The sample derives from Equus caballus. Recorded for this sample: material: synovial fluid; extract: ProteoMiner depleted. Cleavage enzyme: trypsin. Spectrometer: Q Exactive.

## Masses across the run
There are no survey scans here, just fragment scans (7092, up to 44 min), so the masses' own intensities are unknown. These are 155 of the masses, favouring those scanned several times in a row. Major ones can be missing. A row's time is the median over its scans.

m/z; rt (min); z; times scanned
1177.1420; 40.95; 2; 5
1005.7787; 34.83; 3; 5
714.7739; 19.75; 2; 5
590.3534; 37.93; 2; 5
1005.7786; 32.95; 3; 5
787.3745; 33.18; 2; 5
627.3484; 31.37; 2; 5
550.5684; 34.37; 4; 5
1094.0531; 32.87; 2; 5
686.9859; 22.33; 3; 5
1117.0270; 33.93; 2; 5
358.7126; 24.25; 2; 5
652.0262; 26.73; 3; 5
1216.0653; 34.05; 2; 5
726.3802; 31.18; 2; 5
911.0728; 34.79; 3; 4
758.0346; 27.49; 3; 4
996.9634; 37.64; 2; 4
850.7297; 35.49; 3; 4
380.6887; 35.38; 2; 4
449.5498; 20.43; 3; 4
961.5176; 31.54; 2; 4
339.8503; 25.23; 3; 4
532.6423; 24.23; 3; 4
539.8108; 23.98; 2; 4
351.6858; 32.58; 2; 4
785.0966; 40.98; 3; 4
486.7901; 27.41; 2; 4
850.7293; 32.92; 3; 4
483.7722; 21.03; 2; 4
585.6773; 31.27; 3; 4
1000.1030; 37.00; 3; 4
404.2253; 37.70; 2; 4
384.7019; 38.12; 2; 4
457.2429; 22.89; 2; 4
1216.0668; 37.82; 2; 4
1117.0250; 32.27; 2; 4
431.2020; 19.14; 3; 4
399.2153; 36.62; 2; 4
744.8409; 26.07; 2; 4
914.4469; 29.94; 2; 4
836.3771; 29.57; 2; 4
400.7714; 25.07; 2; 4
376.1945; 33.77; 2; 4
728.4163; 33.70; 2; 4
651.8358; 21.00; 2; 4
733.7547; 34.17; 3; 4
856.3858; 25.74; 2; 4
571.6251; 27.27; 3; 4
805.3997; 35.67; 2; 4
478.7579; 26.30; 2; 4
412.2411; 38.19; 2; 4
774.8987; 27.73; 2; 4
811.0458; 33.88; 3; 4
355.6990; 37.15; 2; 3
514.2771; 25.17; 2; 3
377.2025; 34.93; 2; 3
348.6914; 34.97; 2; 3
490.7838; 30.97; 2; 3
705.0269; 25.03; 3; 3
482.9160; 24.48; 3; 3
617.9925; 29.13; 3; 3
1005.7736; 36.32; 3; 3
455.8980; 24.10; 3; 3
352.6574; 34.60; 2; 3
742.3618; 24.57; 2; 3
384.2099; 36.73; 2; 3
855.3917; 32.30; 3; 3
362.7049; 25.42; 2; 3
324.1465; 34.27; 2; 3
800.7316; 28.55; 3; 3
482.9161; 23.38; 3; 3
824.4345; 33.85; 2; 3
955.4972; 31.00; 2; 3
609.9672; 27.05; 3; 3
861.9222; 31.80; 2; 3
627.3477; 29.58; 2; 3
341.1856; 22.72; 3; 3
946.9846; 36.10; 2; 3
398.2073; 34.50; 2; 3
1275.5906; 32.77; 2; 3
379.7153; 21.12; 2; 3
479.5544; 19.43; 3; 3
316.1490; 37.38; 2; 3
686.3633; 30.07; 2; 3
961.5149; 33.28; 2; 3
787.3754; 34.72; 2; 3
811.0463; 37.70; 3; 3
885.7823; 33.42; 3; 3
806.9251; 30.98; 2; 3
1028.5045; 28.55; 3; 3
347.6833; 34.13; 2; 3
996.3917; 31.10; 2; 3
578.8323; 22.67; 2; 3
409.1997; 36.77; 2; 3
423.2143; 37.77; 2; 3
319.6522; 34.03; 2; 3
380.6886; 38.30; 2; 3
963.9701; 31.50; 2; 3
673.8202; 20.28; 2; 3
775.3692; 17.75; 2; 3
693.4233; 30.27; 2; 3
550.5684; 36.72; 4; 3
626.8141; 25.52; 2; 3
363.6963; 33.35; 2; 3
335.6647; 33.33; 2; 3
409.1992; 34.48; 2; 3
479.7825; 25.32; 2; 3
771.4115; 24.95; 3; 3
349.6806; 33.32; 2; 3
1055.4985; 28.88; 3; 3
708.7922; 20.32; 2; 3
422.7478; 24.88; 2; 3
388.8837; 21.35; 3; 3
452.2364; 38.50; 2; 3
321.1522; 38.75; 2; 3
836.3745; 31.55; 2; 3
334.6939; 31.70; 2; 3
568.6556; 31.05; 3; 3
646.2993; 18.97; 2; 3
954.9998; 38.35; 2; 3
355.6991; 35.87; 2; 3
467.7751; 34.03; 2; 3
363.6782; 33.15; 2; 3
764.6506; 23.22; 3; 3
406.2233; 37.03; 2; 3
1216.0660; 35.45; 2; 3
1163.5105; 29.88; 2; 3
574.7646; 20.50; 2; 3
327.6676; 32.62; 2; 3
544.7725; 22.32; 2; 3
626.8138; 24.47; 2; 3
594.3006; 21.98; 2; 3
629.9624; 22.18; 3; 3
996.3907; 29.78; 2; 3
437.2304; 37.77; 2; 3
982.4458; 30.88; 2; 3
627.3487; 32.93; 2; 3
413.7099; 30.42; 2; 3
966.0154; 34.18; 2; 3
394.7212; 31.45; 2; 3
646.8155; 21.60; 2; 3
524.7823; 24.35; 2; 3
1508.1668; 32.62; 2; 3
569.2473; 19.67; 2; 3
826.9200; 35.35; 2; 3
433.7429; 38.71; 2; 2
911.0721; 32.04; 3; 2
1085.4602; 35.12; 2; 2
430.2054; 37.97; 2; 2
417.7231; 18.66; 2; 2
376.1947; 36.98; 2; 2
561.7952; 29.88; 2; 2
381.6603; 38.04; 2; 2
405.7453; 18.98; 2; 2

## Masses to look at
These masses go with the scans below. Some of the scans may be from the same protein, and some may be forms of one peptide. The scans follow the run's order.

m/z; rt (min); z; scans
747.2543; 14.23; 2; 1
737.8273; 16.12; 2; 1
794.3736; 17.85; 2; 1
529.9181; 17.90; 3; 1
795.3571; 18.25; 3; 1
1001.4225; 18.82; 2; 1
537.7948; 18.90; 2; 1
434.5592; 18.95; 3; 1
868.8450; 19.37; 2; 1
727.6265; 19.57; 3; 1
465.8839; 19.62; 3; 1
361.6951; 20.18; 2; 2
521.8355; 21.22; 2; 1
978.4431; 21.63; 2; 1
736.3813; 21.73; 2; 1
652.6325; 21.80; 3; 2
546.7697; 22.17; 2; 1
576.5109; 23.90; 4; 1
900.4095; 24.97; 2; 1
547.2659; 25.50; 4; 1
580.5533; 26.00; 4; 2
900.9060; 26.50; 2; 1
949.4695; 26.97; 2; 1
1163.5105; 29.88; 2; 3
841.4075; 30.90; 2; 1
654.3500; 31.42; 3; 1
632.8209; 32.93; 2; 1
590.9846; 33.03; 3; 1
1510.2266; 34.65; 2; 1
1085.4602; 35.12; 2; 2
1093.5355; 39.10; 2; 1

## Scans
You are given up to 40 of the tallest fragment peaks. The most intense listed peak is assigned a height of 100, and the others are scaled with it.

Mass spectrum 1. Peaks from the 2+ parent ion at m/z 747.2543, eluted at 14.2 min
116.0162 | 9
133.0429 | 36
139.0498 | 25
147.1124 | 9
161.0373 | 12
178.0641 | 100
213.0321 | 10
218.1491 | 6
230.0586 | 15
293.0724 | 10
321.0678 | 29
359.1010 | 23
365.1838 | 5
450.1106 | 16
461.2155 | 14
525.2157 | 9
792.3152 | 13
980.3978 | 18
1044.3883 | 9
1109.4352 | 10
Ranked matches:
* C(cam)C(cam)ESTSEDC(cam)M(ox)AK, probability 99%
Ions assigned:
| m/z | ion |
|---|---|
| 147.1124 | y1 |
| 218.1491 | y2 |
| 365.1838 | y3 |
| 525.2157 | y4 |
| 1044.3883 | y9 |
| 321.0678 | b2 |
| 450.1106 | b3 |
| 461.2155 | y4-64 |
| 792.3152 | y7-64 |
| 980.3978 | y9-64 |
| 1109.4352 | y10-64 |
| 133.0429 | a1 |
| 293.0724 | a2 |

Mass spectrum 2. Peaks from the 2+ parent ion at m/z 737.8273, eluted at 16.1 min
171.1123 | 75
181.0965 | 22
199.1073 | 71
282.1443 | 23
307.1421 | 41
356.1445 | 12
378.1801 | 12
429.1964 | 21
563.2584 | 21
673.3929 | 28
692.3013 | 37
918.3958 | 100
Ranked matches:
* TPTEQPEEGQAC(cam)K, probability 99%
Ions assigned:
| m/z | ion |
|---|---|
| 307.1421 | y2 |
| 378.1801 | y3 |
| 563.2584 | y5 |
| 692.3013 | y6 |
| 918.3958 | y8 |
| 199.1073 | b2 |
| 429.1964 | b4 |
| 181.0965 | b2-18 |
| 282.1443 | b3-18 |
| 171.1123 | a2 |
| 356.1445 | int PEE |

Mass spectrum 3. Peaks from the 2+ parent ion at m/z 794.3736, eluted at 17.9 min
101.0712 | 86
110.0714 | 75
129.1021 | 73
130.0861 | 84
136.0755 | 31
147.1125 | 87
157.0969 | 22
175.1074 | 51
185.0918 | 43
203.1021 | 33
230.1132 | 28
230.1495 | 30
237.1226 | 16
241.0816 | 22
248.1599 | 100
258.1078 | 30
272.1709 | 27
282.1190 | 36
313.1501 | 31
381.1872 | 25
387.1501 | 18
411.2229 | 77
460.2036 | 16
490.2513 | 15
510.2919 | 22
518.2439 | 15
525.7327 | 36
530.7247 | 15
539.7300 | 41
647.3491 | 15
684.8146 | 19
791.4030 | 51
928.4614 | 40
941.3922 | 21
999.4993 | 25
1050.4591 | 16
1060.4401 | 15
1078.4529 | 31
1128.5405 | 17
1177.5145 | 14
Ranked matches:
* TTQEEAHGSHVYTK, probability 99%
Ions assigned:
| m/z | ion |
|---|---|
| 147.1125 | y1 |
| 248.1599 | y2 |
| 411.2229 | y3 |
| 510.2919 | y4 |
| 647.3491 | y5 |
| 791.4030 | y7 |
| 928.4614 | y8 |
| 999.4993 | y9 |
| 1128.5405 | y10 |
| 203.1021 | b2 |
| 460.2036 | b4 |
| 941.3922 | b9 |
| 1078.4529 | b10 |
| 539.7300 | b10^2 |
| 1177.5145 | b11 |
| 129.1021 | y1-18 |
| 130.0861 | y1-17 |
| 230.1495 | y2-18 |
| 684.8146 | y12-17^2 |
| 185.0918 | b2-18 |
| 313.1501 | b3-18 |
| 1060.4401 | b10-18 |
| 530.7247 | b10-18^2 |
| 175.1074 | a2 |
| 1050.4591 | a10 |
| 230.1132 | int TQ |
| 258.1078 | int QE |
| 282.1190 | int HGS |
| 381.1872 | int GSHV |
| 387.1501 | int QEE |
| 101.0712 | imm. Q |
| 110.0714 | imm. H |
| 136.0755 | imm. Y |

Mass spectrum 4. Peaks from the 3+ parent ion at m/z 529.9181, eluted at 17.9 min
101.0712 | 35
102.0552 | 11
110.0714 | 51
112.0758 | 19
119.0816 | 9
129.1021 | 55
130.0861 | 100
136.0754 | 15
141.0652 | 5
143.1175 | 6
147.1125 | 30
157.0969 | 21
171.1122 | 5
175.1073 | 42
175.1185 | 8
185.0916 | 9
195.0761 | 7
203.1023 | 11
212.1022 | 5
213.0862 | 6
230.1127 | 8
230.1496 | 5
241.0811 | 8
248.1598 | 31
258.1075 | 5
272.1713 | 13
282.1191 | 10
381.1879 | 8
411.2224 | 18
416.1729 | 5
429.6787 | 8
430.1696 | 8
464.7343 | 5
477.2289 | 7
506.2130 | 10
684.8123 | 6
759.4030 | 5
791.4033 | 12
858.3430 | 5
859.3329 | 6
The same neutral mass as scan 3, in a different charge state and at about the same time. Shared peaks include scan 3's b2, y1, y2, y3 and y7.
Ranked matches:
* TTQEEAHGSHVYTK, probability 90%
Ions assigned:
| m/z | ion |
|---|---|
| 147.1125 | y1 |
| 248.1598 | y2 |
| 411.2224 | y3 |
| 791.4033 | y7 |
| 464.7343 | y8^2 |
| 203.1023 | b2 |
| 129.1021 | y1-18 |
| 130.0861 | y1-17 |
| 230.1496 | y2-18 |
| 684.8123 | y12-17^2 |
| 185.0916 | b2-18 |
| 175.1073 | a2 |
| 212.1022 | int TQ-18 |
| 230.1127 | int TQ |
| 258.1075 | int QE |
| 282.1191 | int HGS |
| 381.1879 | int GSHV |
| 101.0712 | imm. Q |
| 102.0552 | imm. E |
| 110.0714 | imm. H |
| 136.0754 | imm. Y |

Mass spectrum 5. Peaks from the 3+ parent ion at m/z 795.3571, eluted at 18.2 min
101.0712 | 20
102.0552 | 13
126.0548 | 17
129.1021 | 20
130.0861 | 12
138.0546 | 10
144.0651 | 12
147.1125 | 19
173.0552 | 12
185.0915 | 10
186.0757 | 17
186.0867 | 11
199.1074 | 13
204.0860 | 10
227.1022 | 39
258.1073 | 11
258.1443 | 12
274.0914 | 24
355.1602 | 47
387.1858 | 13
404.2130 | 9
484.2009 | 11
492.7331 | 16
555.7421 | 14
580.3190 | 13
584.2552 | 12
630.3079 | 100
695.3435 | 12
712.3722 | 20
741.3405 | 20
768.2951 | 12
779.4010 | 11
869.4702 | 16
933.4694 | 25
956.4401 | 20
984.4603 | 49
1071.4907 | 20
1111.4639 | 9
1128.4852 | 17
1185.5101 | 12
Ranked matches:
* QLRAQDEDGDGQSPEQPEQEK, probability 90%
Ions assigned:
| m/z | ion |
|---|---|
| 147.1125 | y1 |
| 404.2130 | y3 |
| 630.3079 | y5 |
| 984.4603 | y8 |
| 492.7331 | y8^2 |
| 1071.4907 | y9 |
| 712.3722 | b6 |
| 956.4401 | b8 |
| 1128.4852 | b10 |
| 1185.5101 | b11 |
| 129.1021 | y1-18 |
| 130.0861 | y1-17 |
| 258.1443 | y2-18 |
| 387.1858 | y3-17 |
| 741.3405 | y6-17 |
| 580.3190 | b5-17 |
| 695.3435 | b6-17 |
| 1111.4639 | b10-17 |
| 555.7421 | b10-18^2 |
| 584.2552 | b11-18^2 |
| 101.0712 | a1 |
| 173.0552 | int DG |
| 185.0915 | int SP |
| 186.0867 | int GQ |
| 199.1074 | int PE-28 |
| 227.1022 | int PE |
| 258.1073 | int EQ |
| 355.1602 | int PEQ |
| 484.2009 | int EQPE |
| 102.0552 | imm. E |

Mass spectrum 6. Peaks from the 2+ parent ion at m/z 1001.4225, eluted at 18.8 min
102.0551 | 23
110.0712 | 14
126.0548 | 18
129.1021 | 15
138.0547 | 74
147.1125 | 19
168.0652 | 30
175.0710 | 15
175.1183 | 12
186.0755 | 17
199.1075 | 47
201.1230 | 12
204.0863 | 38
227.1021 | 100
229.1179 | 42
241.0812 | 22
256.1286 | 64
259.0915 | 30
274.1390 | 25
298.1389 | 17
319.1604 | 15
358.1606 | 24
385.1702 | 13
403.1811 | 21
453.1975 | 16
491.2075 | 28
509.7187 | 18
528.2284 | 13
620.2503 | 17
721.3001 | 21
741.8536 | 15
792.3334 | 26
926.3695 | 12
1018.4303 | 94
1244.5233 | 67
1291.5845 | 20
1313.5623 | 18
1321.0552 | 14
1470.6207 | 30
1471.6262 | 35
Ranked matches:
* SSVEEPEPEPEATEGDGDK, probability 99%
Ions assigned:
| m/z | ion |
|---|---|
| 147.1125 | y1 |
| 319.1604 | y3 |
| 491.2075 | y5 |
| 620.2503 | y6 |
| 721.3001 | y7 |
| 792.3334 | y8 |
| 1018.4303 | y10 |
| 509.7187 | y10^2 |
| 1244.5233 | y12 |
| 1470.6207 | y14 |
| 175.0710 | b2 |
| 274.1390 | b3 |
| 403.1811 | b4 |
| 129.1021 | y1-18 |
| 256.1286 | b3-18 |
| 385.1702 | b4-18 |
| 199.1075 | int EP-28 |
| 201.1230 | int VE-28 |
| 227.1021 | int EP |
| 229.1179 | int VE |
| 241.0812 | int EE-18 |
| 259.0915 | int EE |
| 298.1389 | int PEA |
| 358.1606 | int VEE |
| 453.1975 | int EPEP |
| 528.2284 | int PEATE |
| 102.0551 | imm. E |
| 1471.6262 | y14 13C |

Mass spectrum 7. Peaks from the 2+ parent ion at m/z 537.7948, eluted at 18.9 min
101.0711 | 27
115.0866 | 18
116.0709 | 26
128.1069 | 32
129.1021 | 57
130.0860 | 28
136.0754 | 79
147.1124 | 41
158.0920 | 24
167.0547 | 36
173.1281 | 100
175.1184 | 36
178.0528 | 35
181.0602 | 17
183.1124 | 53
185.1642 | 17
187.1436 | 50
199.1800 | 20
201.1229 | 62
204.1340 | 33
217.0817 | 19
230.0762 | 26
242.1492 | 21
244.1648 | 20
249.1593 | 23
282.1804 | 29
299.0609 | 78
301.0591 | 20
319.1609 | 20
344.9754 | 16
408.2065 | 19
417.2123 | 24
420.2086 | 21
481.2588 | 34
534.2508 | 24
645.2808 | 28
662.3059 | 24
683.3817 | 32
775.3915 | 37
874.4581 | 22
Ranked matches:
* VTVLQNTDGK, probability 99%
Ions assigned:
| m/z | ion |
|---|---|
| 147.1124 | y1 |
| 204.1340 | y2 |
| 319.1609 | y3 |
| 420.2086 | y4 |
| 534.2508 | y5 |
| 662.3059 | y6 |
| 775.3915 | y7 |
| 874.4581 | y8 |
| 201.1229 | b2 |
| 129.1021 | y1-18 |
| 130.0860 | y1-17 |
| 645.2808 | y6-17 |
| 183.1124 | b2-18 |
| 282.1804 | b3-18 |
| 173.1281 | a2 |
| 101.0711 | imm. Q |

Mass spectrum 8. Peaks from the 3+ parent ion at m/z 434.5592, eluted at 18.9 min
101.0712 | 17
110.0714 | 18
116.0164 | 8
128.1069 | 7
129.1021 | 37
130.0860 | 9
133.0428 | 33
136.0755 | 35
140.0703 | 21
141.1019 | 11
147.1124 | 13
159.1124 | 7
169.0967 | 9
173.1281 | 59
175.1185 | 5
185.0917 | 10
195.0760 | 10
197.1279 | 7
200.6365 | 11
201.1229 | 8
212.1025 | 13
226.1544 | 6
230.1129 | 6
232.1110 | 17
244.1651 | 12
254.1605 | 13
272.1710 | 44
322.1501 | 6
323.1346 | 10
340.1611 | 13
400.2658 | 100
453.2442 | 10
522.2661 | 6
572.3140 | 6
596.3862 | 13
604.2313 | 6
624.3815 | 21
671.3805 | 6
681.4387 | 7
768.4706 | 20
Ranked matches:
* QTQIC(cam)VGDPRK, probability 99%
Ions assigned:
| m/z | ion |
|---|---|
| 147.1124 | y1 |
| 400.2658 | y3 |
| 200.6365 | y3^2 |
| 572.3140 | y5 |
| 671.3805 | y6 |
| 230.1129 | b2 |
| 129.1021 | y1-18 |
| 130.0860 | y1-17 |
| 212.1025 | b2-18 |
| 340.1611 | b3-18 |
| 453.2442 | b4-18 |
| 101.0712 | a1 |
| 133.0428 | imm. C(cam) |

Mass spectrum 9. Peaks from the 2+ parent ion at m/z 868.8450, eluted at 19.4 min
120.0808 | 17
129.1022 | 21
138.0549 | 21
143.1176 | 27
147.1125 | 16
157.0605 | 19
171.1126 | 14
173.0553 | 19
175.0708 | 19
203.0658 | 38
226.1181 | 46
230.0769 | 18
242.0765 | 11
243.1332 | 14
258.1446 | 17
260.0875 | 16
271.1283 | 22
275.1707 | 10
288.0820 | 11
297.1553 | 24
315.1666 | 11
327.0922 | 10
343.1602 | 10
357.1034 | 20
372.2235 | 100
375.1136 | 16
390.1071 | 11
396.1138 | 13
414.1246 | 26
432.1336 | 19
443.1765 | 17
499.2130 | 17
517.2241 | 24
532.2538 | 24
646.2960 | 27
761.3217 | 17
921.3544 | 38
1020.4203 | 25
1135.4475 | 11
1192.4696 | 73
Ranked matches:
* SDGDGIGDVC(cam)DNC(cam)PQK, probability 99%
Ions assigned:
| m/z | ion |
|---|---|
| 147.1125 | y1 |
| 275.1707 | y2 |
| 372.2235 | y3 |
| 532.2538 | y4 |
| 646.2960 | y5 |
| 761.3217 | y6 |
| 921.3544 | y7 |
| 1020.4203 | y8 |
| 1135.4475 | y9 |
| 1192.4696 | y10 |
| 203.0658 | b2 |
| 260.0875 | b3 |
| 375.1136 | b4 |
| 432.1336 | b5 |
| 129.1022 | y1-18 |
| 258.1446 | y2-17 |
| 242.0765 | b3-18 |
| 357.1034 | b4-18 |
| 414.1246 | b5-18 |
| 175.0708 | a2 |
| 143.1176 | int GI-28 |
| 171.1126 | int GI |
| 173.0553 | int DG |
| 226.1181 | int PQ |
| 230.0769 | int DN |
| 288.0820 | int DGD |
| 343.1602 | int GDGI |
| 390.1071 | int C(cam)DN |

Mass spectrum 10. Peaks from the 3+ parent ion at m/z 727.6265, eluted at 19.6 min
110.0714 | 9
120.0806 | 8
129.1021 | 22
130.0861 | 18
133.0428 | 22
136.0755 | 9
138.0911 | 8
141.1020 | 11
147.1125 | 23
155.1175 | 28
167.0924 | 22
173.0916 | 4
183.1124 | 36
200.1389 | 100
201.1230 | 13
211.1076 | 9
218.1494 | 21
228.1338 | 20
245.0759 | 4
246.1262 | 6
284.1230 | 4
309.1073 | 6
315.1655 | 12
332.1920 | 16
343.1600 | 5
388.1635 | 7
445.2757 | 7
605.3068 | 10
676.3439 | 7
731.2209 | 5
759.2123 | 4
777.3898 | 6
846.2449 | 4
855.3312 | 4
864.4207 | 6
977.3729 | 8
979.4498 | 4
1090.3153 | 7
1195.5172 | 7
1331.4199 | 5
Ranked matches:
* NLDEC(cam)C(cam)H(cam)SEDSTAC(cam)LNAK, probability 85%
Ions assigned:
| m/z | ion |
|---|---|
| 147.1125 | y1 |
| 218.1494 | y2 |
| 332.1920 | y3 |
| 445.2757 | y4 |
| 605.3068 | y5 |
| 676.3439 | y6 |
| 777.3898 | y7 |
| 864.4207 | y8 |
| 979.4498 | y9 |
| 1195.5172 | y11 |
| 855.3312 | y14^2 |
| 977.3729 | y16^2 |
| 228.1338 | b2 |
| 343.1600 | b3 |
| 129.1021 | y1-18 |
| 130.0861 | y1-17 |
| 201.1230 | y2-17 |
| 211.1076 | b2-17 |
| 200.1389 | a2 |
| 315.1655 | a3 |
| 173.0916 | int TA |
| 245.0759 | int DE |
| 388.1635 | int C(cam)LN |
| 110.0714 | imm. H |
| 133.0428 | imm. C(cam) |

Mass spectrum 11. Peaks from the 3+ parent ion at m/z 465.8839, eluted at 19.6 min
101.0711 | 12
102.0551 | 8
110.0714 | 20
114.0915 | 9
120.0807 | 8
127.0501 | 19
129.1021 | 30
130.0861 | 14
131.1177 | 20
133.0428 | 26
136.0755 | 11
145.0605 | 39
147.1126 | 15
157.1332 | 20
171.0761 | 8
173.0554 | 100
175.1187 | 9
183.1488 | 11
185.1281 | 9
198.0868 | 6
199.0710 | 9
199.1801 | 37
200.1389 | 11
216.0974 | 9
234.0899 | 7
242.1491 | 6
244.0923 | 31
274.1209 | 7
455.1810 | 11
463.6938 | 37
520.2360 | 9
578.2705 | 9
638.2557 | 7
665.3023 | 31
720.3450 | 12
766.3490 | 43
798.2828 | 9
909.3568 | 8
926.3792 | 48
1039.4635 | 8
Ranked matches:
* DGALIC(cam)TSC(cam)RDK, probability 99%
Ions assigned:
| m/z | ion |
|---|---|
| 147.1126 | y1 |
| 578.2705 | y4 |
| 665.3023 | y5 |
| 766.3490 | y6 |
| 926.3792 | y7 |
| 463.6938 | y7^2 |
| 1039.4635 | y8 |
| 520.2360 | y8^2 |
| 173.0554 | b2 |
| 244.0923 | b3 |
| 129.1021 | y1-18 |
| 130.0861 | y1-17 |
| 909.3568 | y7-17 |
| 455.1810 | y7-17^2 |
| 145.0605 | a2 |
| 216.0974 | a3 |
| 157.1332 | int AL-28 |
| 185.1281 | int AL |
| 242.1491 | int GAL |
| 274.1209 | int IC(cam) |
| 133.0428 | imm. C(cam) |

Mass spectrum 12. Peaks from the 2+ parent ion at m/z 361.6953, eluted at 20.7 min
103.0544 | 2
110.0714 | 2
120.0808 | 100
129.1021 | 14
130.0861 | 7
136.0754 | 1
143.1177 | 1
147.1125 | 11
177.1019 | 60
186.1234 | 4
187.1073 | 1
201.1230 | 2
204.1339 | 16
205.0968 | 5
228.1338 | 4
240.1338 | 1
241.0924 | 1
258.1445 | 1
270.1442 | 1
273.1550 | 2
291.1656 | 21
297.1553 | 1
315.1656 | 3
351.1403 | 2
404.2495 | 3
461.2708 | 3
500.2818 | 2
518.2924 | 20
Ranked matches:
* GFGGLSGK, probability 99%
Ions assigned:
| m/z | ion |
|---|---|
| 147.1125 | y1 |
| 204.1339 | y2 |
| 291.1656 | y3 |
| 404.2495 | y4 |
| 461.2708 | y5 |
| 518.2924 | y6 |
| 205.0968 | b2 |
| 129.1021 | y1-18 |
| 130.0861 | y1-17 |
| 186.1234 | y2-18 |
| 187.1073 | y2-17 |
| 273.1550 | y3-18 |
| 500.2818 | y6-18 |
| 177.1019 | a2 |
| 201.1230 | int LS |
| 228.1338 | int GGL |
| 240.1338 | int GLS-18 |
| 258.1445 | int GLS |
| 315.1656 | int GGLS |
| 120.0808 | imm. F |

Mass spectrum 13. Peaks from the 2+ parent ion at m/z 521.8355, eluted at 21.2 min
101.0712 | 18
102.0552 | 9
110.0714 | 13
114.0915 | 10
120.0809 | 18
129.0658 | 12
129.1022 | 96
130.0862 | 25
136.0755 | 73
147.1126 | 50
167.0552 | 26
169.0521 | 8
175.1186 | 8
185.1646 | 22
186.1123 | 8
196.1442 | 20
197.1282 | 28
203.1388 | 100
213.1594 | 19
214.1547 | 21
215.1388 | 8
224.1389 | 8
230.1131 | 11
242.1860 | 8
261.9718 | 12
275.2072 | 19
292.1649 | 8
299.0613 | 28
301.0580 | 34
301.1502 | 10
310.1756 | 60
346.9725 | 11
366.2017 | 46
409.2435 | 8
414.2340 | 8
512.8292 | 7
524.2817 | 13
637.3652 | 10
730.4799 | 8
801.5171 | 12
Ranked matches:
* QLATQIIKK, probability 99%
Ions assigned:
| m/z | ion |
|---|---|
| 147.1126 | y1 |
| 275.2072 | y2 |
| 730.4799 | y6 |
| 801.5171 | y7 |
| 414.2340 | b4 |
| 129.1022 | y1-18 |
| 130.0862 | y1-17 |
| 224.1389 | b2-18 |
| 524.2817 | b5-18 |
| 637.3652 | b6-18 |
| 101.0712 | a1 |
| 214.1547 | a2 |
| 512.8292 | precursor-18^2 |
| 301.1502 | int ATQ |

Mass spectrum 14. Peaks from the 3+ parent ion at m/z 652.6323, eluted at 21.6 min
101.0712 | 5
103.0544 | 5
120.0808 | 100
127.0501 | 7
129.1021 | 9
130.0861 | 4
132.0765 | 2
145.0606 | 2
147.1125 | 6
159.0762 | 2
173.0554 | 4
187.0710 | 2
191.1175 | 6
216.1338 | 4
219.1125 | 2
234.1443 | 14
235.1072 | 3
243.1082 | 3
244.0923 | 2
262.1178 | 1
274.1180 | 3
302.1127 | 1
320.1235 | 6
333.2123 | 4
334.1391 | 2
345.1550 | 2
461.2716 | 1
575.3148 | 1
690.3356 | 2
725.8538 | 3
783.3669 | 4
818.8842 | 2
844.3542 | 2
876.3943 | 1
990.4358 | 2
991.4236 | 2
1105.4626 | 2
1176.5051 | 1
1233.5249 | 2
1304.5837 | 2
Ranked matches:
* GDFADAGNRDNTFNQVSK, probability 99%
Ions assigned:
| m/z | ion |
|---|---|
| 147.1125 | y1 |
| 234.1443 | y2 |
| 333.2123 | y3 |
| 461.2716 | y4 |
| 575.3148 | y5 |
| 690.3356 | y12^2 |
| 725.8538 | y13^2 |
| 783.3669 | y14^2 |
| 818.8842 | y15^2 |
| 173.0554 | b2 |
| 320.1235 | b3 |
| 129.1021 | y1-18 |
| 130.0861 | y1-17 |
| 216.1338 | y2-18 |
| 302.1127 | b3-18 |
| 145.0606 | a2 |
| 159.0762 | int AD-28 |
| 187.0710 | int AD |
| 191.1175 | int FA-28 |
| 219.1125 | int FA |
| 243.1082 | int NQ |
| 244.0923 | int DAG |
| 262.1178 | int FN |
| 334.1391 | int DFA |
| 101.0712 | imm. Q |
| 120.0808 | imm. F |

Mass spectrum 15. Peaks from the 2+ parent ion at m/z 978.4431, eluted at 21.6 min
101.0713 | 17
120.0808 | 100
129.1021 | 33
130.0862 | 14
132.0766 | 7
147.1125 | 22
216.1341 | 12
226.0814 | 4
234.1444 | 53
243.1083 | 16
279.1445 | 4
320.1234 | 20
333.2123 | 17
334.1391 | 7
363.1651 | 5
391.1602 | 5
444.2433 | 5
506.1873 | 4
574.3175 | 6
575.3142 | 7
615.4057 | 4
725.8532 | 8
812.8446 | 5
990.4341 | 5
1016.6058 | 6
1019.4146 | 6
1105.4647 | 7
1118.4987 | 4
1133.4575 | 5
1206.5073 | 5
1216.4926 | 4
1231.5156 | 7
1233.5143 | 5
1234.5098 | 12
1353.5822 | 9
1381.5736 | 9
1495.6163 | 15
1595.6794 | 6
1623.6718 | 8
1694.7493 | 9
Same neutral mass as scan 14, at another charge and at about the same time. The peaks in common include that scan's b3, y1, y2, y3, y5 and y13^2.
Ranked matches:
* GDFADAGNRDNTFNQVSK, probability 99%
Ions assigned:
| m/z | ion |
|---|---|
| 147.1125 | y1 |
| 234.1444 | y2 |
| 333.2123 | y3 |
| 575.3142 | y5 |
| 725.8532 | y13^2 |
| 320.1234 | b3 |
| 391.1602 | b4 |
| 506.1873 | b5 |
| 1019.4146 | b10 |
| 1133.4575 | b11 |
| 1234.5098 | b12 |
| 1381.5736 | b13 |
| 1495.6163 | b14 |
| 1623.6718 | b15 |
| 129.1021 | y1-18 |
| 130.0862 | y1-17 |
| 216.1341 | y2-18 |
| 444.2433 | y4-17 |
| 1216.4926 | b12-18 |
| 363.1651 | a4 |
| 1105.4647 | a11 |
| 1206.5073 | a12 |
| 1353.5822 | a13 |
| 1595.6794 | a15 |
| 243.1083 | int NQ |
| 334.1391 | int DFA |
| 101.0713 | imm. Q |
| 120.0808 | imm. F |

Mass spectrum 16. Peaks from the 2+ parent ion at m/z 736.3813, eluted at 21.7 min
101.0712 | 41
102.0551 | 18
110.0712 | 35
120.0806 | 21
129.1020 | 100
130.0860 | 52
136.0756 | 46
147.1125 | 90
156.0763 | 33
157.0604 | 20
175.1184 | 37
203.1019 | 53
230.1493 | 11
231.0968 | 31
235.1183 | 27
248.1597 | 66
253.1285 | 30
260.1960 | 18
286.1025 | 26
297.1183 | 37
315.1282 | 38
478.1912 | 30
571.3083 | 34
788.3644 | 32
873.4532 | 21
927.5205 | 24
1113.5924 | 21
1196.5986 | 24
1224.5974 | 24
Ranked matches:
* TEQWSRLPPETK, probability 99%
Ions assigned:
| m/z | ion |
|---|---|
| 147.1125 | y1 |
| 248.1597 | y2 |
| 571.3083 | y5 |
| 927.5205 | y8 |
| 1113.5924 | y9 |
| 231.0968 | b2 |
| 788.3644 | b6 |
| 1224.5974 | b10 |
| 129.1020 | y1-18 |
| 130.0860 | y1-17 |
| 230.1493 | y2-18 |
| 203.1019 | a2 |
| 1196.5986 | a10 |
| 101.0712 | imm. Q |
| 102.0551 | imm. E |

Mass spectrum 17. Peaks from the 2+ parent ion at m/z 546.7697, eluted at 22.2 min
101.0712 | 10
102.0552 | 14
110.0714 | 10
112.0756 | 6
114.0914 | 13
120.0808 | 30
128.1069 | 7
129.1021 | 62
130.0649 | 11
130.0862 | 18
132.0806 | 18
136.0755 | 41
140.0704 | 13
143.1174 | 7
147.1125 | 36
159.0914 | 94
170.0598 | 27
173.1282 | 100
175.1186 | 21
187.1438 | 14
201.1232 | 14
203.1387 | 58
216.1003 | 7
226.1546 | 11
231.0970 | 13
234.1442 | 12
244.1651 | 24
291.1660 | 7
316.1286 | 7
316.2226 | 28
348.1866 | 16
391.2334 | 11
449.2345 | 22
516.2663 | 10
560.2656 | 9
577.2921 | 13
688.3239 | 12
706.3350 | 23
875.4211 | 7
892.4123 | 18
Ranked matches:
* SLWEQTGGSK, probability 99%
Ions assigned:
| m/z | ion |
|---|---|
| 147.1125 | y1 |
| 234.1442 | y2 |
| 291.1660 | y3 |
| 348.1866 | y4 |
| 449.2345 | y5 |
| 577.2921 | y6 |
| 706.3350 | y7 |
| 892.4123 | y8 |
| 201.1232 | b2 |
| 129.1021 | y1-18 |
| 130.0862 | y1-17 |
| 560.2656 | y6-17 |
| 688.3239 | y7-18 |
| 173.1282 | a2 |
| 316.1286 | int WE |
| 101.0712 | imm. Q |
| 102.0552 | imm. E |
| 159.0914 | imm. W |

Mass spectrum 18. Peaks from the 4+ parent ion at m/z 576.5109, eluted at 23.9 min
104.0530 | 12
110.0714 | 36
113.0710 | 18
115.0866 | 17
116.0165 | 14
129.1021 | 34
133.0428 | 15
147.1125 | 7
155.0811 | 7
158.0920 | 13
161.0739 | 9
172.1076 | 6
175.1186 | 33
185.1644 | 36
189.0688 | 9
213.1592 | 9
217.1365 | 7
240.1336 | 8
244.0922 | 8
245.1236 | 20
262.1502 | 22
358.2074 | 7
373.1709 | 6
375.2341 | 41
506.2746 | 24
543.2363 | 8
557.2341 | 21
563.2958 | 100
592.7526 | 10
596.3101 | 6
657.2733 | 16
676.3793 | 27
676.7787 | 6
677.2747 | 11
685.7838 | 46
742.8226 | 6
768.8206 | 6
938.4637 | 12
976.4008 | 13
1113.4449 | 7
Ranked matches:
* KEDSC(cam)QLDHAEGPC(cam)LGMISR, probability 99%
Ions assigned:
| m/z | ion |
|---|---|
| 175.1186 | y1 |
| 262.1502 | y2 |
| 375.2341 | y3 |
| 506.2746 | y4 |
| 563.2958 | y5 |
| 676.3793 | y6 |
| 373.1709 | b3 |
| 976.4008 | b8 |
| 557.2341 | b9^2 |
| 592.7526 | b10^2 |
| 657.2733 | b11^2 |
| 685.7838 | b12^2 |
| 158.0920 | y1-17 |
| 245.1236 | y2-17 |
| 358.2074 | y3-17 |
| 240.1336 | b2-18 |
| 676.7787 | b12-18^2 |
| 677.2747 | b12-17^2 |
| 155.0811 | int GP |
| 161.0739 | int GM-28 |
| 189.0688 | int GM |
| 104.0530 | imm. M |
| 110.0714 | imm. H |
| 133.0428 | imm. C(cam) |

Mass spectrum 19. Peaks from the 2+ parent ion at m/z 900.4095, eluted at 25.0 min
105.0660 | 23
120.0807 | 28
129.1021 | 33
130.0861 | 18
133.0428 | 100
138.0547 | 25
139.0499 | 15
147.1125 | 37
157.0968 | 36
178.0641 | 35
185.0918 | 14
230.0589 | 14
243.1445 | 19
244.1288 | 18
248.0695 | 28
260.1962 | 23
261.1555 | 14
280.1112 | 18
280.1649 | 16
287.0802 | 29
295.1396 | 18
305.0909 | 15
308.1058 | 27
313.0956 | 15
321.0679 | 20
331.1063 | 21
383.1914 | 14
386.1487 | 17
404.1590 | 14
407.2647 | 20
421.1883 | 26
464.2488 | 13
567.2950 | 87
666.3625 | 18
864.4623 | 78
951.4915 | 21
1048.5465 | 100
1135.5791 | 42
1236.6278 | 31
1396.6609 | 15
Ranked matches:
* VGSC(cam)C(cam)TSPSPTVC(cam)FLK, probability 99%
Ions assigned:
| m/z | ion |
|---|---|
| 147.1125 | y1 |
| 260.1962 | y2 |
| 407.2647 | y3 |
| 567.2950 | y4 |
| 666.3625 | y5 |
| 864.4623 | y7 |
| 951.4915 | y8 |
| 1048.5465 | y9 |
| 1135.5791 | y10 |
| 1236.6278 | y11 |
| 1396.6609 | y12 |
| 157.0968 | b2 |
| 244.1288 | b3 |
| 404.1590 | b4 |
| 130.0861 | y1-17 |
| 386.1487 | b4-18 |
| 129.1021 | a2 |
| 185.0918 | int SP |
| 230.0589 | int SC(cam)-18 |
| 248.0695 | int SC(cam) |
| 280.1112 | int C(cam)F-28 |
| 287.0802 | int GSC(cam)-18 |
| 305.0909 | int GSC(cam) |
| 308.1058 | int C(cam)F |
| 321.0679 | int C(cam)C(cam) |
| 383.1914 | int PSPT |
| 421.1883 | int C(cam)FL |
| 120.0807 | imm. F |
| 133.0428 | imm. C(cam) |

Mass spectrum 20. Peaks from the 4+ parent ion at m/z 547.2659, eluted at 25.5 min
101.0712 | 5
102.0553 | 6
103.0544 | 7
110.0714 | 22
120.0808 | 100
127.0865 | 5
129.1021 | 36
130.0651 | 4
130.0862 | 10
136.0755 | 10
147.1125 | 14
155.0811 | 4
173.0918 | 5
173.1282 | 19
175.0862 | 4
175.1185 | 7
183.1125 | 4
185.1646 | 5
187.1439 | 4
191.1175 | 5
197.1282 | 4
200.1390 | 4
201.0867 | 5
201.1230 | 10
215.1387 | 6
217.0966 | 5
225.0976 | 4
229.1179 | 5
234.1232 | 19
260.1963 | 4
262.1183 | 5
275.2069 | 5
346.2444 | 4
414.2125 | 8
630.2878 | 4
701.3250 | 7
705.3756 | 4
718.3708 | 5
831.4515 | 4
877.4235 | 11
Ranked matches:
* LYHSEAFSINFGDTEEAKK, probability 90%
Ions assigned:
| m/z | ion |
|---|---|
| 147.1125 | y1 |
| 275.2069 | y2 |
| 346.2444 | y3 |
| 705.3756 | y6 |
| 877.4235 | y8 |
| 414.2125 | b3 |
| 630.2878 | b5 |
| 701.3250 | b6 |
| 129.1021 | y1-18 |
| 130.0862 | y1-17 |
| 173.0918 | int EA-28 |
| 173.1282 | int SI-28 |
| 183.1125 | int SI-18 |
| 200.1390 | int AK |
| 201.0867 | int EA |
| 201.1230 | int SI |
| 225.0976 | int HS |
| 234.1232 | int NF-28 |
| 262.1183 | int NF |
| 102.0553 | imm. E |
| 110.0714 | imm. H |
| 120.0808 | imm. F |
| 136.0755 | imm. Y |

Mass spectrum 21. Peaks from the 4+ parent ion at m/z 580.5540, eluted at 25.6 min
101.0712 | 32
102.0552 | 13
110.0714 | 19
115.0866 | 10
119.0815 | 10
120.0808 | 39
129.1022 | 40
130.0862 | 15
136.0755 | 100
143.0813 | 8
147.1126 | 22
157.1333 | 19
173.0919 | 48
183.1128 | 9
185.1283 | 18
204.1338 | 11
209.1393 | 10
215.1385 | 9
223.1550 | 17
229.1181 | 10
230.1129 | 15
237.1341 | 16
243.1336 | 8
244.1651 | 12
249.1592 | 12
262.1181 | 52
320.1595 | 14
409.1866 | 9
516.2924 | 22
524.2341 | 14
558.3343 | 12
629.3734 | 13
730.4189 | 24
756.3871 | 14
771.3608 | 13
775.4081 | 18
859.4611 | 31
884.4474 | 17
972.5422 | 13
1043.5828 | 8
Ranked matches:
* IDERLEQYTQAIETAGRTPK, probability 99%
Ions assigned:
| m/z | ion |
|---|---|
| 147.1126 | y1 |
| 244.1651 | y2 |
| 558.3343 | y5 |
| 629.3734 | y6 |
| 730.4189 | y7 |
| 859.4611 | y8 |
| 972.5422 | y9 |
| 1043.5828 | y10 |
| 229.1181 | b2 |
| 756.3871 | b6 |
| 884.4474 | b7 |
| 129.1022 | y1-18 |
| 130.0862 | y1-17 |
| 230.1129 | int TAG |
| 101.0712 | imm. Q |
| 102.0552 | imm. E |
| 136.0755 | imm. Y |

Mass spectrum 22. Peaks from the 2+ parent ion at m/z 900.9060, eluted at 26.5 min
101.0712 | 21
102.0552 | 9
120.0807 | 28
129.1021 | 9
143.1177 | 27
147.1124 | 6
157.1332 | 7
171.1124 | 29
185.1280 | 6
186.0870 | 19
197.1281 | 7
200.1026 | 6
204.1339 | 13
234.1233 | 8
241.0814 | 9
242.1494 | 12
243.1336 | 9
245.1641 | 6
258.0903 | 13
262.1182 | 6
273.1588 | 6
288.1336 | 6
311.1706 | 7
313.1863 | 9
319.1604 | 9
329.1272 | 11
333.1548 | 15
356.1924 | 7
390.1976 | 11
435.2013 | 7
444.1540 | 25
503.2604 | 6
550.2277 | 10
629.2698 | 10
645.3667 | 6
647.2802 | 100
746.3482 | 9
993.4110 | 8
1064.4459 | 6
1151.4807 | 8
Ranked matches:
* AVANFFSASC(cam)VPC(cam)ADGK, probability 99%
Ions assigned:
| m/z | ion |
|---|---|
| 147.1124 | y1 |
| 204.1339 | y2 |
| 319.1604 | y3 |
| 390.1976 | y4 |
| 550.2277 | y5 |
| 647.2802 | y6 |
| 746.3482 | y7 |
| 993.4110 | y9 |
| 1064.4459 | y10 |
| 1151.4807 | y11 |
| 171.1124 | b2 |
| 242.1494 | b3 |
| 356.1924 | b4 |
| 503.2604 | b5 |
| 129.1021 | y1-18 |
| 629.2698 | y6-18 |
| 143.1177 | a2 |
| 186.0870 | int AN |
| 197.1281 | int VP |
| 234.1233 | int NF-28 |
| 258.0903 | int PC(cam) |
| 262.1182 | int NF |
| 329.1272 | int PC(cam)A |
| 333.1548 | int ANF |
| 444.1540 | int PC(cam)AD |
| 120.0807 | imm. F |

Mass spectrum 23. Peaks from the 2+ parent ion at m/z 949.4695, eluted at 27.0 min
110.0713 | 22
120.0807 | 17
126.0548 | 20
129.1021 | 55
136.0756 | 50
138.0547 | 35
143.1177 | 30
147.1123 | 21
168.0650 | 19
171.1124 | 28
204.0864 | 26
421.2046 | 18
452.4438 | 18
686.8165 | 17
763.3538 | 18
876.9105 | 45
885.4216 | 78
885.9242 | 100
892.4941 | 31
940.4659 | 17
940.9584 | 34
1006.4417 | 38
Ranked matches:
* GLIDEVNQDFTNRINK, carrying a sodium ion in place of a proton (+21.982 Da) at an undetermined site, probability 40%
Ions assigned:
| m/z | ion |
|---|---|
| 147.1123 | y1 |
| 892.4941 | y7 |
| 171.1124 | b2 |
| 421.2046 | b4 |
| 763.3538 | b7 |
| 1006.4417 | b9 |
| 129.1021 | y1-18 |
| 143.1177 | a2 |
| 940.4659 | precursor-18^2 |
| 940.9584 | precursor-17^2 |
| 120.0807 | imm. F |

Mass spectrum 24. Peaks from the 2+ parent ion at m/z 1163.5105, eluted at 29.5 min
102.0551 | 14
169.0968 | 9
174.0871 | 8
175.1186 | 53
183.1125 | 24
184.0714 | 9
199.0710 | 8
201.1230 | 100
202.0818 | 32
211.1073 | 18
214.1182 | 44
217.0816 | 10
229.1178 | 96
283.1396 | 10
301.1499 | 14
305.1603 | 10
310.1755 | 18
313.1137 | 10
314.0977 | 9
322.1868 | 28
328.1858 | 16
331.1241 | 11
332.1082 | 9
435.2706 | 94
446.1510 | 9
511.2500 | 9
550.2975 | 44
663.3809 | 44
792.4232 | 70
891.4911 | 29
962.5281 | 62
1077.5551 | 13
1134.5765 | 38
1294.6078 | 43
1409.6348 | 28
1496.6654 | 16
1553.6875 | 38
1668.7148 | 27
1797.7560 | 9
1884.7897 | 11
Ranked matches:
* EVVNSEDGSDC(cam)GDAVELDLFR, probability 99%
Ions assigned:
| m/z | ion |
|---|---|
| 175.1186 | y1 |
| 322.1868 | y2 |
| 435.2706 | y3 |
| 550.2975 | y4 |
| 663.3809 | y5 |
| 792.4232 | y6 |
| 891.4911 | y7 |
| 962.5281 | y8 |
| 1077.5551 | y9 |
| 1134.5765 | y10 |
| 1294.6078 | y11 |
| 1409.6348 | y12 |
| 1496.6654 | y13 |
| 1553.6875 | y14 |
| 1668.7148 | y15 |
| 1797.7560 | y16 |
| 1884.7897 | y17 |
| 229.1178 | b2 |
| 328.1858 | b3 |
| 305.1603 | y2-17 |
| 211.1073 | b2-18 |
| 310.1755 | b3-18 |
| 511.2500 | b5-18 |
| 102.0551 | a1 |
| 201.1230 | a2 |
| 174.0871 | int NS-28 |
| 184.0714 | int NS-18 |
| 199.0710 | int SE-18 |
| 202.0818 | int NS |
| 214.1182 | int VN |
| 217.0816 | int SE |
| 283.1396 | int VNS-18 |
| 301.1499 | int VNS |
| 313.1137 | int NSE-18 |
| 314.0977 | int SED-18 |
| 331.1241 | int NSE |
| 332.1082 | int SED |
| 446.1510 | int NSED |

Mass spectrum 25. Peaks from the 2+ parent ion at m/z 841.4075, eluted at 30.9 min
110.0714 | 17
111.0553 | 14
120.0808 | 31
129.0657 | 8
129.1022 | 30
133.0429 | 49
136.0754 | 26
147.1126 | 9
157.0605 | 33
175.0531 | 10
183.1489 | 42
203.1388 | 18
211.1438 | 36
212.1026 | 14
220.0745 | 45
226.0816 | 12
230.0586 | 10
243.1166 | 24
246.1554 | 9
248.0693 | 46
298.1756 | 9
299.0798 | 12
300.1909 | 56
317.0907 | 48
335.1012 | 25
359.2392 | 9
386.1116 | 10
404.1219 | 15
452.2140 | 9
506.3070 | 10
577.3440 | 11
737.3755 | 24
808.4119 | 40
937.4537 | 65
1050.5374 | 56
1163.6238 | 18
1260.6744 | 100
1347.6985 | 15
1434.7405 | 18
Ranked matches:
* C(cam)SSSPLLEAC(cam)AFLRA, probability 99%
Ions assigned:
| m/z | ion |
|---|---|
| 246.1554 | y2 |
| 359.2392 | y3 |
| 506.3070 | y4 |
| 577.3440 | y5 |
| 737.3755 | y6 |
| 808.4119 | y7 |
| 937.4537 | y8 |
| 1050.5374 | y9 |
| 1163.6238 | y10 |
| 1260.6744 | y11 |
| 1347.6985 | y12 |
| 1434.7405 | y13 |
| 248.0693 | b2 |
| 335.1012 | b3 |
| 230.0586 | b2-18 |
| 317.0907 | b3-18 |
| 404.1219 | b4-18 |
| 133.0429 | a1 |
| 220.0745 | a2 |
| 183.1489 | int PL-28 |
| 211.1438 | int PL |
| 298.1756 | int SPL |
| 120.0808 | imm. F |

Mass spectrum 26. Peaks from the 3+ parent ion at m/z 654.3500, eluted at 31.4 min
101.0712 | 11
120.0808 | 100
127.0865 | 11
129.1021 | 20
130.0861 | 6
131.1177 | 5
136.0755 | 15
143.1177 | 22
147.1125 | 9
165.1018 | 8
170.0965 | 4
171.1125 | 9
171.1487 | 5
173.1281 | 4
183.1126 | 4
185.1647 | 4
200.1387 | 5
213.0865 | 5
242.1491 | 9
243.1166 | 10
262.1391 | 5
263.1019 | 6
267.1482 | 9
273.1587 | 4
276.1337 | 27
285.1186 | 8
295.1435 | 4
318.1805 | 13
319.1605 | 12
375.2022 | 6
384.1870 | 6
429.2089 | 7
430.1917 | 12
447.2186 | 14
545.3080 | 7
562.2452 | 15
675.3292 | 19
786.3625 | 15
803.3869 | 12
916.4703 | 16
Ranked matches:
* GIFQVVSGGTVLQLDQGDK, probability 75%
Ions assigned:
| m/z | ion |
|---|---|
| 147.1125 | y1 |
| 262.1391 | y2 |
| 319.1605 | y3 |
| 447.2186 | y4 |
| 562.2452 | y5 |
| 675.3292 | y6 |
| 803.3869 | y7 |
| 916.4703 | y8 |
| 171.1125 | b2 |
| 318.1805 | b3 |
| 545.3080 | b5 |
| 129.1021 | y1-18 |
| 130.0861 | y1-17 |
| 430.1917 | y4-17 |
| 786.3625 | y7-17 |
| 429.2089 | b4-17 |
| 143.1177 | a2 |
| 242.1491 | int LQ |
| 276.1337 | int FQ |
| 375.2022 | int FQV |
| 101.0712 | imm. Q |
| 120.0808 | imm. F |

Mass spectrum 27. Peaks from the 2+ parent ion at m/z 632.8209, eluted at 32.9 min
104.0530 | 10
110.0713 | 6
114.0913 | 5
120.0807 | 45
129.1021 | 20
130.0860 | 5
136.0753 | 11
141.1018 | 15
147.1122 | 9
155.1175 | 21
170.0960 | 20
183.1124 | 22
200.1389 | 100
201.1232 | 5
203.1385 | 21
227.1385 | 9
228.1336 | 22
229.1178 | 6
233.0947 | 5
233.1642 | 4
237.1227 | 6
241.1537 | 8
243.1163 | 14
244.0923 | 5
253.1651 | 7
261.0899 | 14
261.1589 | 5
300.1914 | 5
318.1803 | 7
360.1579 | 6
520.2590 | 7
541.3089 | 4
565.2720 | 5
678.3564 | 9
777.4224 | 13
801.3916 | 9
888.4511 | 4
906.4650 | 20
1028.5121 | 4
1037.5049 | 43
Ranked matches:
* NIMEVLRGDFA, probability 99%
Ions assigned:
| m/z | ion |
|---|---|
| 237.1227 | y2 |
| 565.2720 | y5 |
| 678.3564 | y6 |
| 777.4224 | y7 |
| 906.4650 | y8 |
| 1037.5049 | y9 |
| 228.1336 | b2 |
| 1028.5121 | b9 |
| 888.4511 | y8-18 |
| 200.1389 | a2 |
| 201.1232 | int EV-28 |
| 229.1178 | int EV |
| 233.0947 | int ME-28 |
| 261.0899 | int ME |
| 360.1579 | int MEV |
| 104.0530 | imm. M |
| 120.0807 | imm. F |

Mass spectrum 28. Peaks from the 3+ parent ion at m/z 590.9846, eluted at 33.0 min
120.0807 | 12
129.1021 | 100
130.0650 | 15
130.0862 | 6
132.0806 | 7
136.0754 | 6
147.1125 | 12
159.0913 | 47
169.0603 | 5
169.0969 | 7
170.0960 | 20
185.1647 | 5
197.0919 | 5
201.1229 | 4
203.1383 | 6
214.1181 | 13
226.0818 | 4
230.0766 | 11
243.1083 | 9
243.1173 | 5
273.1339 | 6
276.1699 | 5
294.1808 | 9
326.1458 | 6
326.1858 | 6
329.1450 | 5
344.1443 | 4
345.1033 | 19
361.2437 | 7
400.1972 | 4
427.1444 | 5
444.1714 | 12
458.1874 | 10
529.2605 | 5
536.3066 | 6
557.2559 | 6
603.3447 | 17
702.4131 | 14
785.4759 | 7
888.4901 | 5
Ranked matches:
* VNDDIIVNWVNQTLK, probability 99%
Ions assigned:
| m/z | ion |
|---|---|
| 147.1125 | y1 |
| 361.2437 | y3 |
| 603.3447 | y5 |
| 702.4131 | y6 |
| 888.4901 | y7 |
| 214.1181 | b2 |
| 329.1450 | b3 |
| 444.1714 | b4 |
| 557.2559 | b5 |
| 129.1021 | y1-18 |
| 130.0862 | y1-17 |
| 197.0919 | b2-17 |
| 427.1444 | b4-17 |
| 529.2605 | a5 |
| 344.1443 | int DDI |
| 345.1033 | int NDD |
| 400.1972 | int VNW |
| 458.1874 | int NDDI |
| 159.0913 | imm. W |

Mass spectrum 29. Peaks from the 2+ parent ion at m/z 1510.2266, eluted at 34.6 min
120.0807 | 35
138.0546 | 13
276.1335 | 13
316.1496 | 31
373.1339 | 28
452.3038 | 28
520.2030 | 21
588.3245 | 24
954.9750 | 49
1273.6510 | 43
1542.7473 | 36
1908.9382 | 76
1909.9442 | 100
Ranked matches:
* SDLFQEDLYPPTAGPDAALTAEEWLGGR, probability 60%
Ions assigned:
| m/z | ion |
|---|---|
| 588.3245 | y5 |
| 1273.6510 | y12 |
| 1542.7473 | y15 |
| 1908.9382 | y19 |
| 954.9750 | y19^2 |
| 316.1496 | b3 |
| 276.1335 | int FQ |
| 373.1339 | int QED |
| 520.2030 | int FQED |
| 120.0807 | imm. F |
| 1909.9442 | y19 13C |

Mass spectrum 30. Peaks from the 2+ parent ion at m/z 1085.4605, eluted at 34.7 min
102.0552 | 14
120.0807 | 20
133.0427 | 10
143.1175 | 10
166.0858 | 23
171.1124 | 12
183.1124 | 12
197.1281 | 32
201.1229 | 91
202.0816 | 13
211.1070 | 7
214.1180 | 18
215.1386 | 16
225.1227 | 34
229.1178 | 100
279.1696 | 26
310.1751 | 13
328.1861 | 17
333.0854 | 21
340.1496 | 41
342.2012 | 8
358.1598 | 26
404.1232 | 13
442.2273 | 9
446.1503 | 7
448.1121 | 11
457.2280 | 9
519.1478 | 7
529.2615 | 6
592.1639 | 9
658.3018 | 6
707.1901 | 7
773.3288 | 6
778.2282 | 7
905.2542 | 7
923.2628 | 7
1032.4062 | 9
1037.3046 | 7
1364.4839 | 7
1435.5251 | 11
Against scan 24, the neutral mass is about 156.10 Da lighter. Shared peaks include that scan's b2 and b3. Shifted by that mass: that scan's y2 to 166.0858 (y1 here), y3 to 279.1696 (y2 here).
Ranked matches:
* EVVNSEDGSDC(cam)GDAVELDLF, probability 99%
Ions assigned:
| m/z | ion |
|---|---|
| 166.0858 | y1 |
| 279.1696 | y2 |
| 229.1178 | b2 |
| 328.1861 | b3 |
| 442.2273 | b4 |
| 529.2615 | b5 |
| 658.3018 | b6 |
| 773.3288 | b7 |
| 1032.4062 | b10 |
| 1364.4839 | b13 |
| 1435.5251 | b14 |
| 211.1070 | b2-18 |
| 310.1751 | b3-18 |
| 102.0552 | a1 |
| 201.1229 | a2 |
| 143.1175 | int AV-28 |
| 171.1124 | int AV |
| 202.0816 | int NS |
| 214.1180 | int VN |
| 333.0854 | int DC(cam)G |
| 340.1496 | int ELD-18 |
| 342.2012 | int VEL |
| 358.1598 | int ELD |
| 404.1232 | int C(cam)GDA |
| 446.1503 | int NSED |
| 448.1121 | int DC(cam)GD |
| 457.2280 | int VELD |
| 120.0807 | imm. F |
| 133.0427 | imm. C(cam) |

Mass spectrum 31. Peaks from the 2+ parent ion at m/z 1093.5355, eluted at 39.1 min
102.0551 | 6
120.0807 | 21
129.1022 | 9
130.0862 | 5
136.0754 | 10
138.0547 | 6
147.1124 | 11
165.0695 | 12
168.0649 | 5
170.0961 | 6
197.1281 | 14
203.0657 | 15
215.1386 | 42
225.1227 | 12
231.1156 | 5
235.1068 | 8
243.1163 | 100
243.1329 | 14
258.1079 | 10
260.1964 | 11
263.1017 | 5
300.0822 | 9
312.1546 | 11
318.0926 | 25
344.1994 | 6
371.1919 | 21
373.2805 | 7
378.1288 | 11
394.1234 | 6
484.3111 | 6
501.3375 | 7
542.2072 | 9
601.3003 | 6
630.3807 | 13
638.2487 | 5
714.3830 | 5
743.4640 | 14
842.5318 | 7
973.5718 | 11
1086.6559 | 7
Ranked matches:
* ELSDDFDDYIMVIEQIIK, probability 99%
Ions assigned:
| m/z | ion |
|---|---|
| 147.1124 | y1 |
| 260.1964 | y2 |
| 373.2805 | y3 |
| 501.3375 | y4 |
| 630.3807 | y5 |
| 743.4640 | y6 |
| 842.5318 | y7 |
| 973.5718 | y8 |
| 1086.6559 | y9 |
| 243.1329 | b2 |
| 129.1022 | y1-18 |
| 130.0862 | y1-17 |
| 484.3111 | y4-17 |
| 225.1227 | b2-18 |
| 312.1546 | b3-18 |
| 542.2072 | b5-18 |
| 102.0551 | a1 |
| 215.1386 | a2 |
| 203.0657 | int SD |
| 231.1156 | int MV |
| 235.1068 | int DF-28 |
| 258.1079 | int EQ |
| 263.1017 | int DF |
| 300.0822 | int SDD-18 |
| 318.0926 | int SDD |
| 344.1994 | int IMV |
| 371.1919 | int IEQ |
| 378.1288 | int DDF |
| 394.1234 | int DDY |
| 120.0807 | imm. F |
| 136.0754 | imm. Y |

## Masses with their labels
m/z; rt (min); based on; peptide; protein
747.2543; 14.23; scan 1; C(cam)C(cam)ESTSEDC(cam)M(ox)AK; Vitamin D-binding protein (F6T0P6)
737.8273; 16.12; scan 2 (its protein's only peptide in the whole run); TPTEQPEEGQAC(cam)K; APOBR (rests on one peptide)
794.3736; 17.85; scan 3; TTQEEAHGSHVYTK; A2M
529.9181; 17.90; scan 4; TTQEEAHGSHVYTK; A2M
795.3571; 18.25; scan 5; QLRAQDEDGDGQSPEQPEQEK; LSP1
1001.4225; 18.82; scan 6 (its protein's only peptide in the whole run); SSVEEPEPEPEATEGDGDK; HDGF (rests on one peptide)
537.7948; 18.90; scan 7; VTVLQNTDGK; LTF
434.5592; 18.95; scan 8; QTQIC(cam)VGDPRK; CTSG
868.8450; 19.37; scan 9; SDGDGIGDVC(cam)DNC(cam)PQK; COMP
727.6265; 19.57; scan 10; NLDEC(cam)C(cam)H(cam)SEDSTAC(cam)LNAK; Vitamin D-binding protein (F6T0P6)
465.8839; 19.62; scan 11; DGALIC(cam)TSC(cam)RDK; CORO1A
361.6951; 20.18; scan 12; GFGGLSGK; SMB domain-containing protein (F6VTD3)
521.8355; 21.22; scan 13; QLATQIIKK; ITIH1
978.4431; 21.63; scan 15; GDFADAGNRDNTFNQVSK; FGA
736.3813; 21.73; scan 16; TEQWSRLPPETK; C4a anaphylatoxin (A0A9L0R7H5)
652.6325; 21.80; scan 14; GDFADAGNRDNTFNQVSK; FGA
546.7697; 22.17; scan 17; SLWEQTGGSK; LSP1
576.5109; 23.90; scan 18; KEDSC(cam)QLDHAEGPC(cam)LGMISR; AMBP
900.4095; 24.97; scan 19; VGSC(cam)C(cam)TSPSPTVC(cam)FLK; Vitamin D-binding protein (F6T0P6)
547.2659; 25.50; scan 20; LYHSEAFSINFGDTEEAKK; SERPINA1
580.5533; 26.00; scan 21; IDERLEQYTQAIETAGRTPK; LSP1
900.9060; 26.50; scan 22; AVANFFSASC(cam)VPC(cam)ADGK; LTF
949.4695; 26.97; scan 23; GLIDEVNQDFTNRINK with a sodium ion in place of a proton (+21.982 Da) (unlocalised) (only a guess); FGA, if the peptide is right
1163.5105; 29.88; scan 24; EVVNSEDGSDC(cam)GDAVELDLFR; FGA
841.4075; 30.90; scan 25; C(cam)SSSPLLEAC(cam)AFLRA; LTF
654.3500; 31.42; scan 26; GIFQVVSGGTVLQLDQGDK (uncertain); -
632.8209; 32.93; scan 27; NIMEVLRGDFA; FGA
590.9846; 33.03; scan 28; VNDDIIVNWVNQTLK; LCP1
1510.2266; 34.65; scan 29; SDLFQEDLYPPTAGPDAALTAEEWLGGR (uncertain); CORO1A, if the peptide is right
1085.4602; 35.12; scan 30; EVVNSEDGSDC(cam)GDAVELDLF; FGA
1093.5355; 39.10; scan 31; ELSDDFDDYIMVIEQIIK; Complement C3 (A0A9L0RG95)

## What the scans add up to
- Scans 1, 10 and 19: 3 peptides of Vitamin D-binding protein (GC, F6T0P6). These scans cover residues 200-215, 279-290 and 385-402 of its 488 residues.
- Scans 5, 17 and 21: 3 peptides of Lymphocyte specific protein 1 (LSP1, A0A9L0SA76). These scans cover residues 240-260, 435-454 and 503-512 of its 547 residues.
- Scans 7, 22 and 25: 3 peptides of Lactotransferrin (LTF, O77811). These scans cover residues 154-170, 552-561 and 681-695 of its 695 residues.
- Scans 14, 15, 24, 27 and 30: 4 peptides of Fibrinogen alpha chain (FGA, A0A3Q2HTG2). These scans cover residues 105-129 and 587-607 of its 733 residues. Scan 23 may belong here too.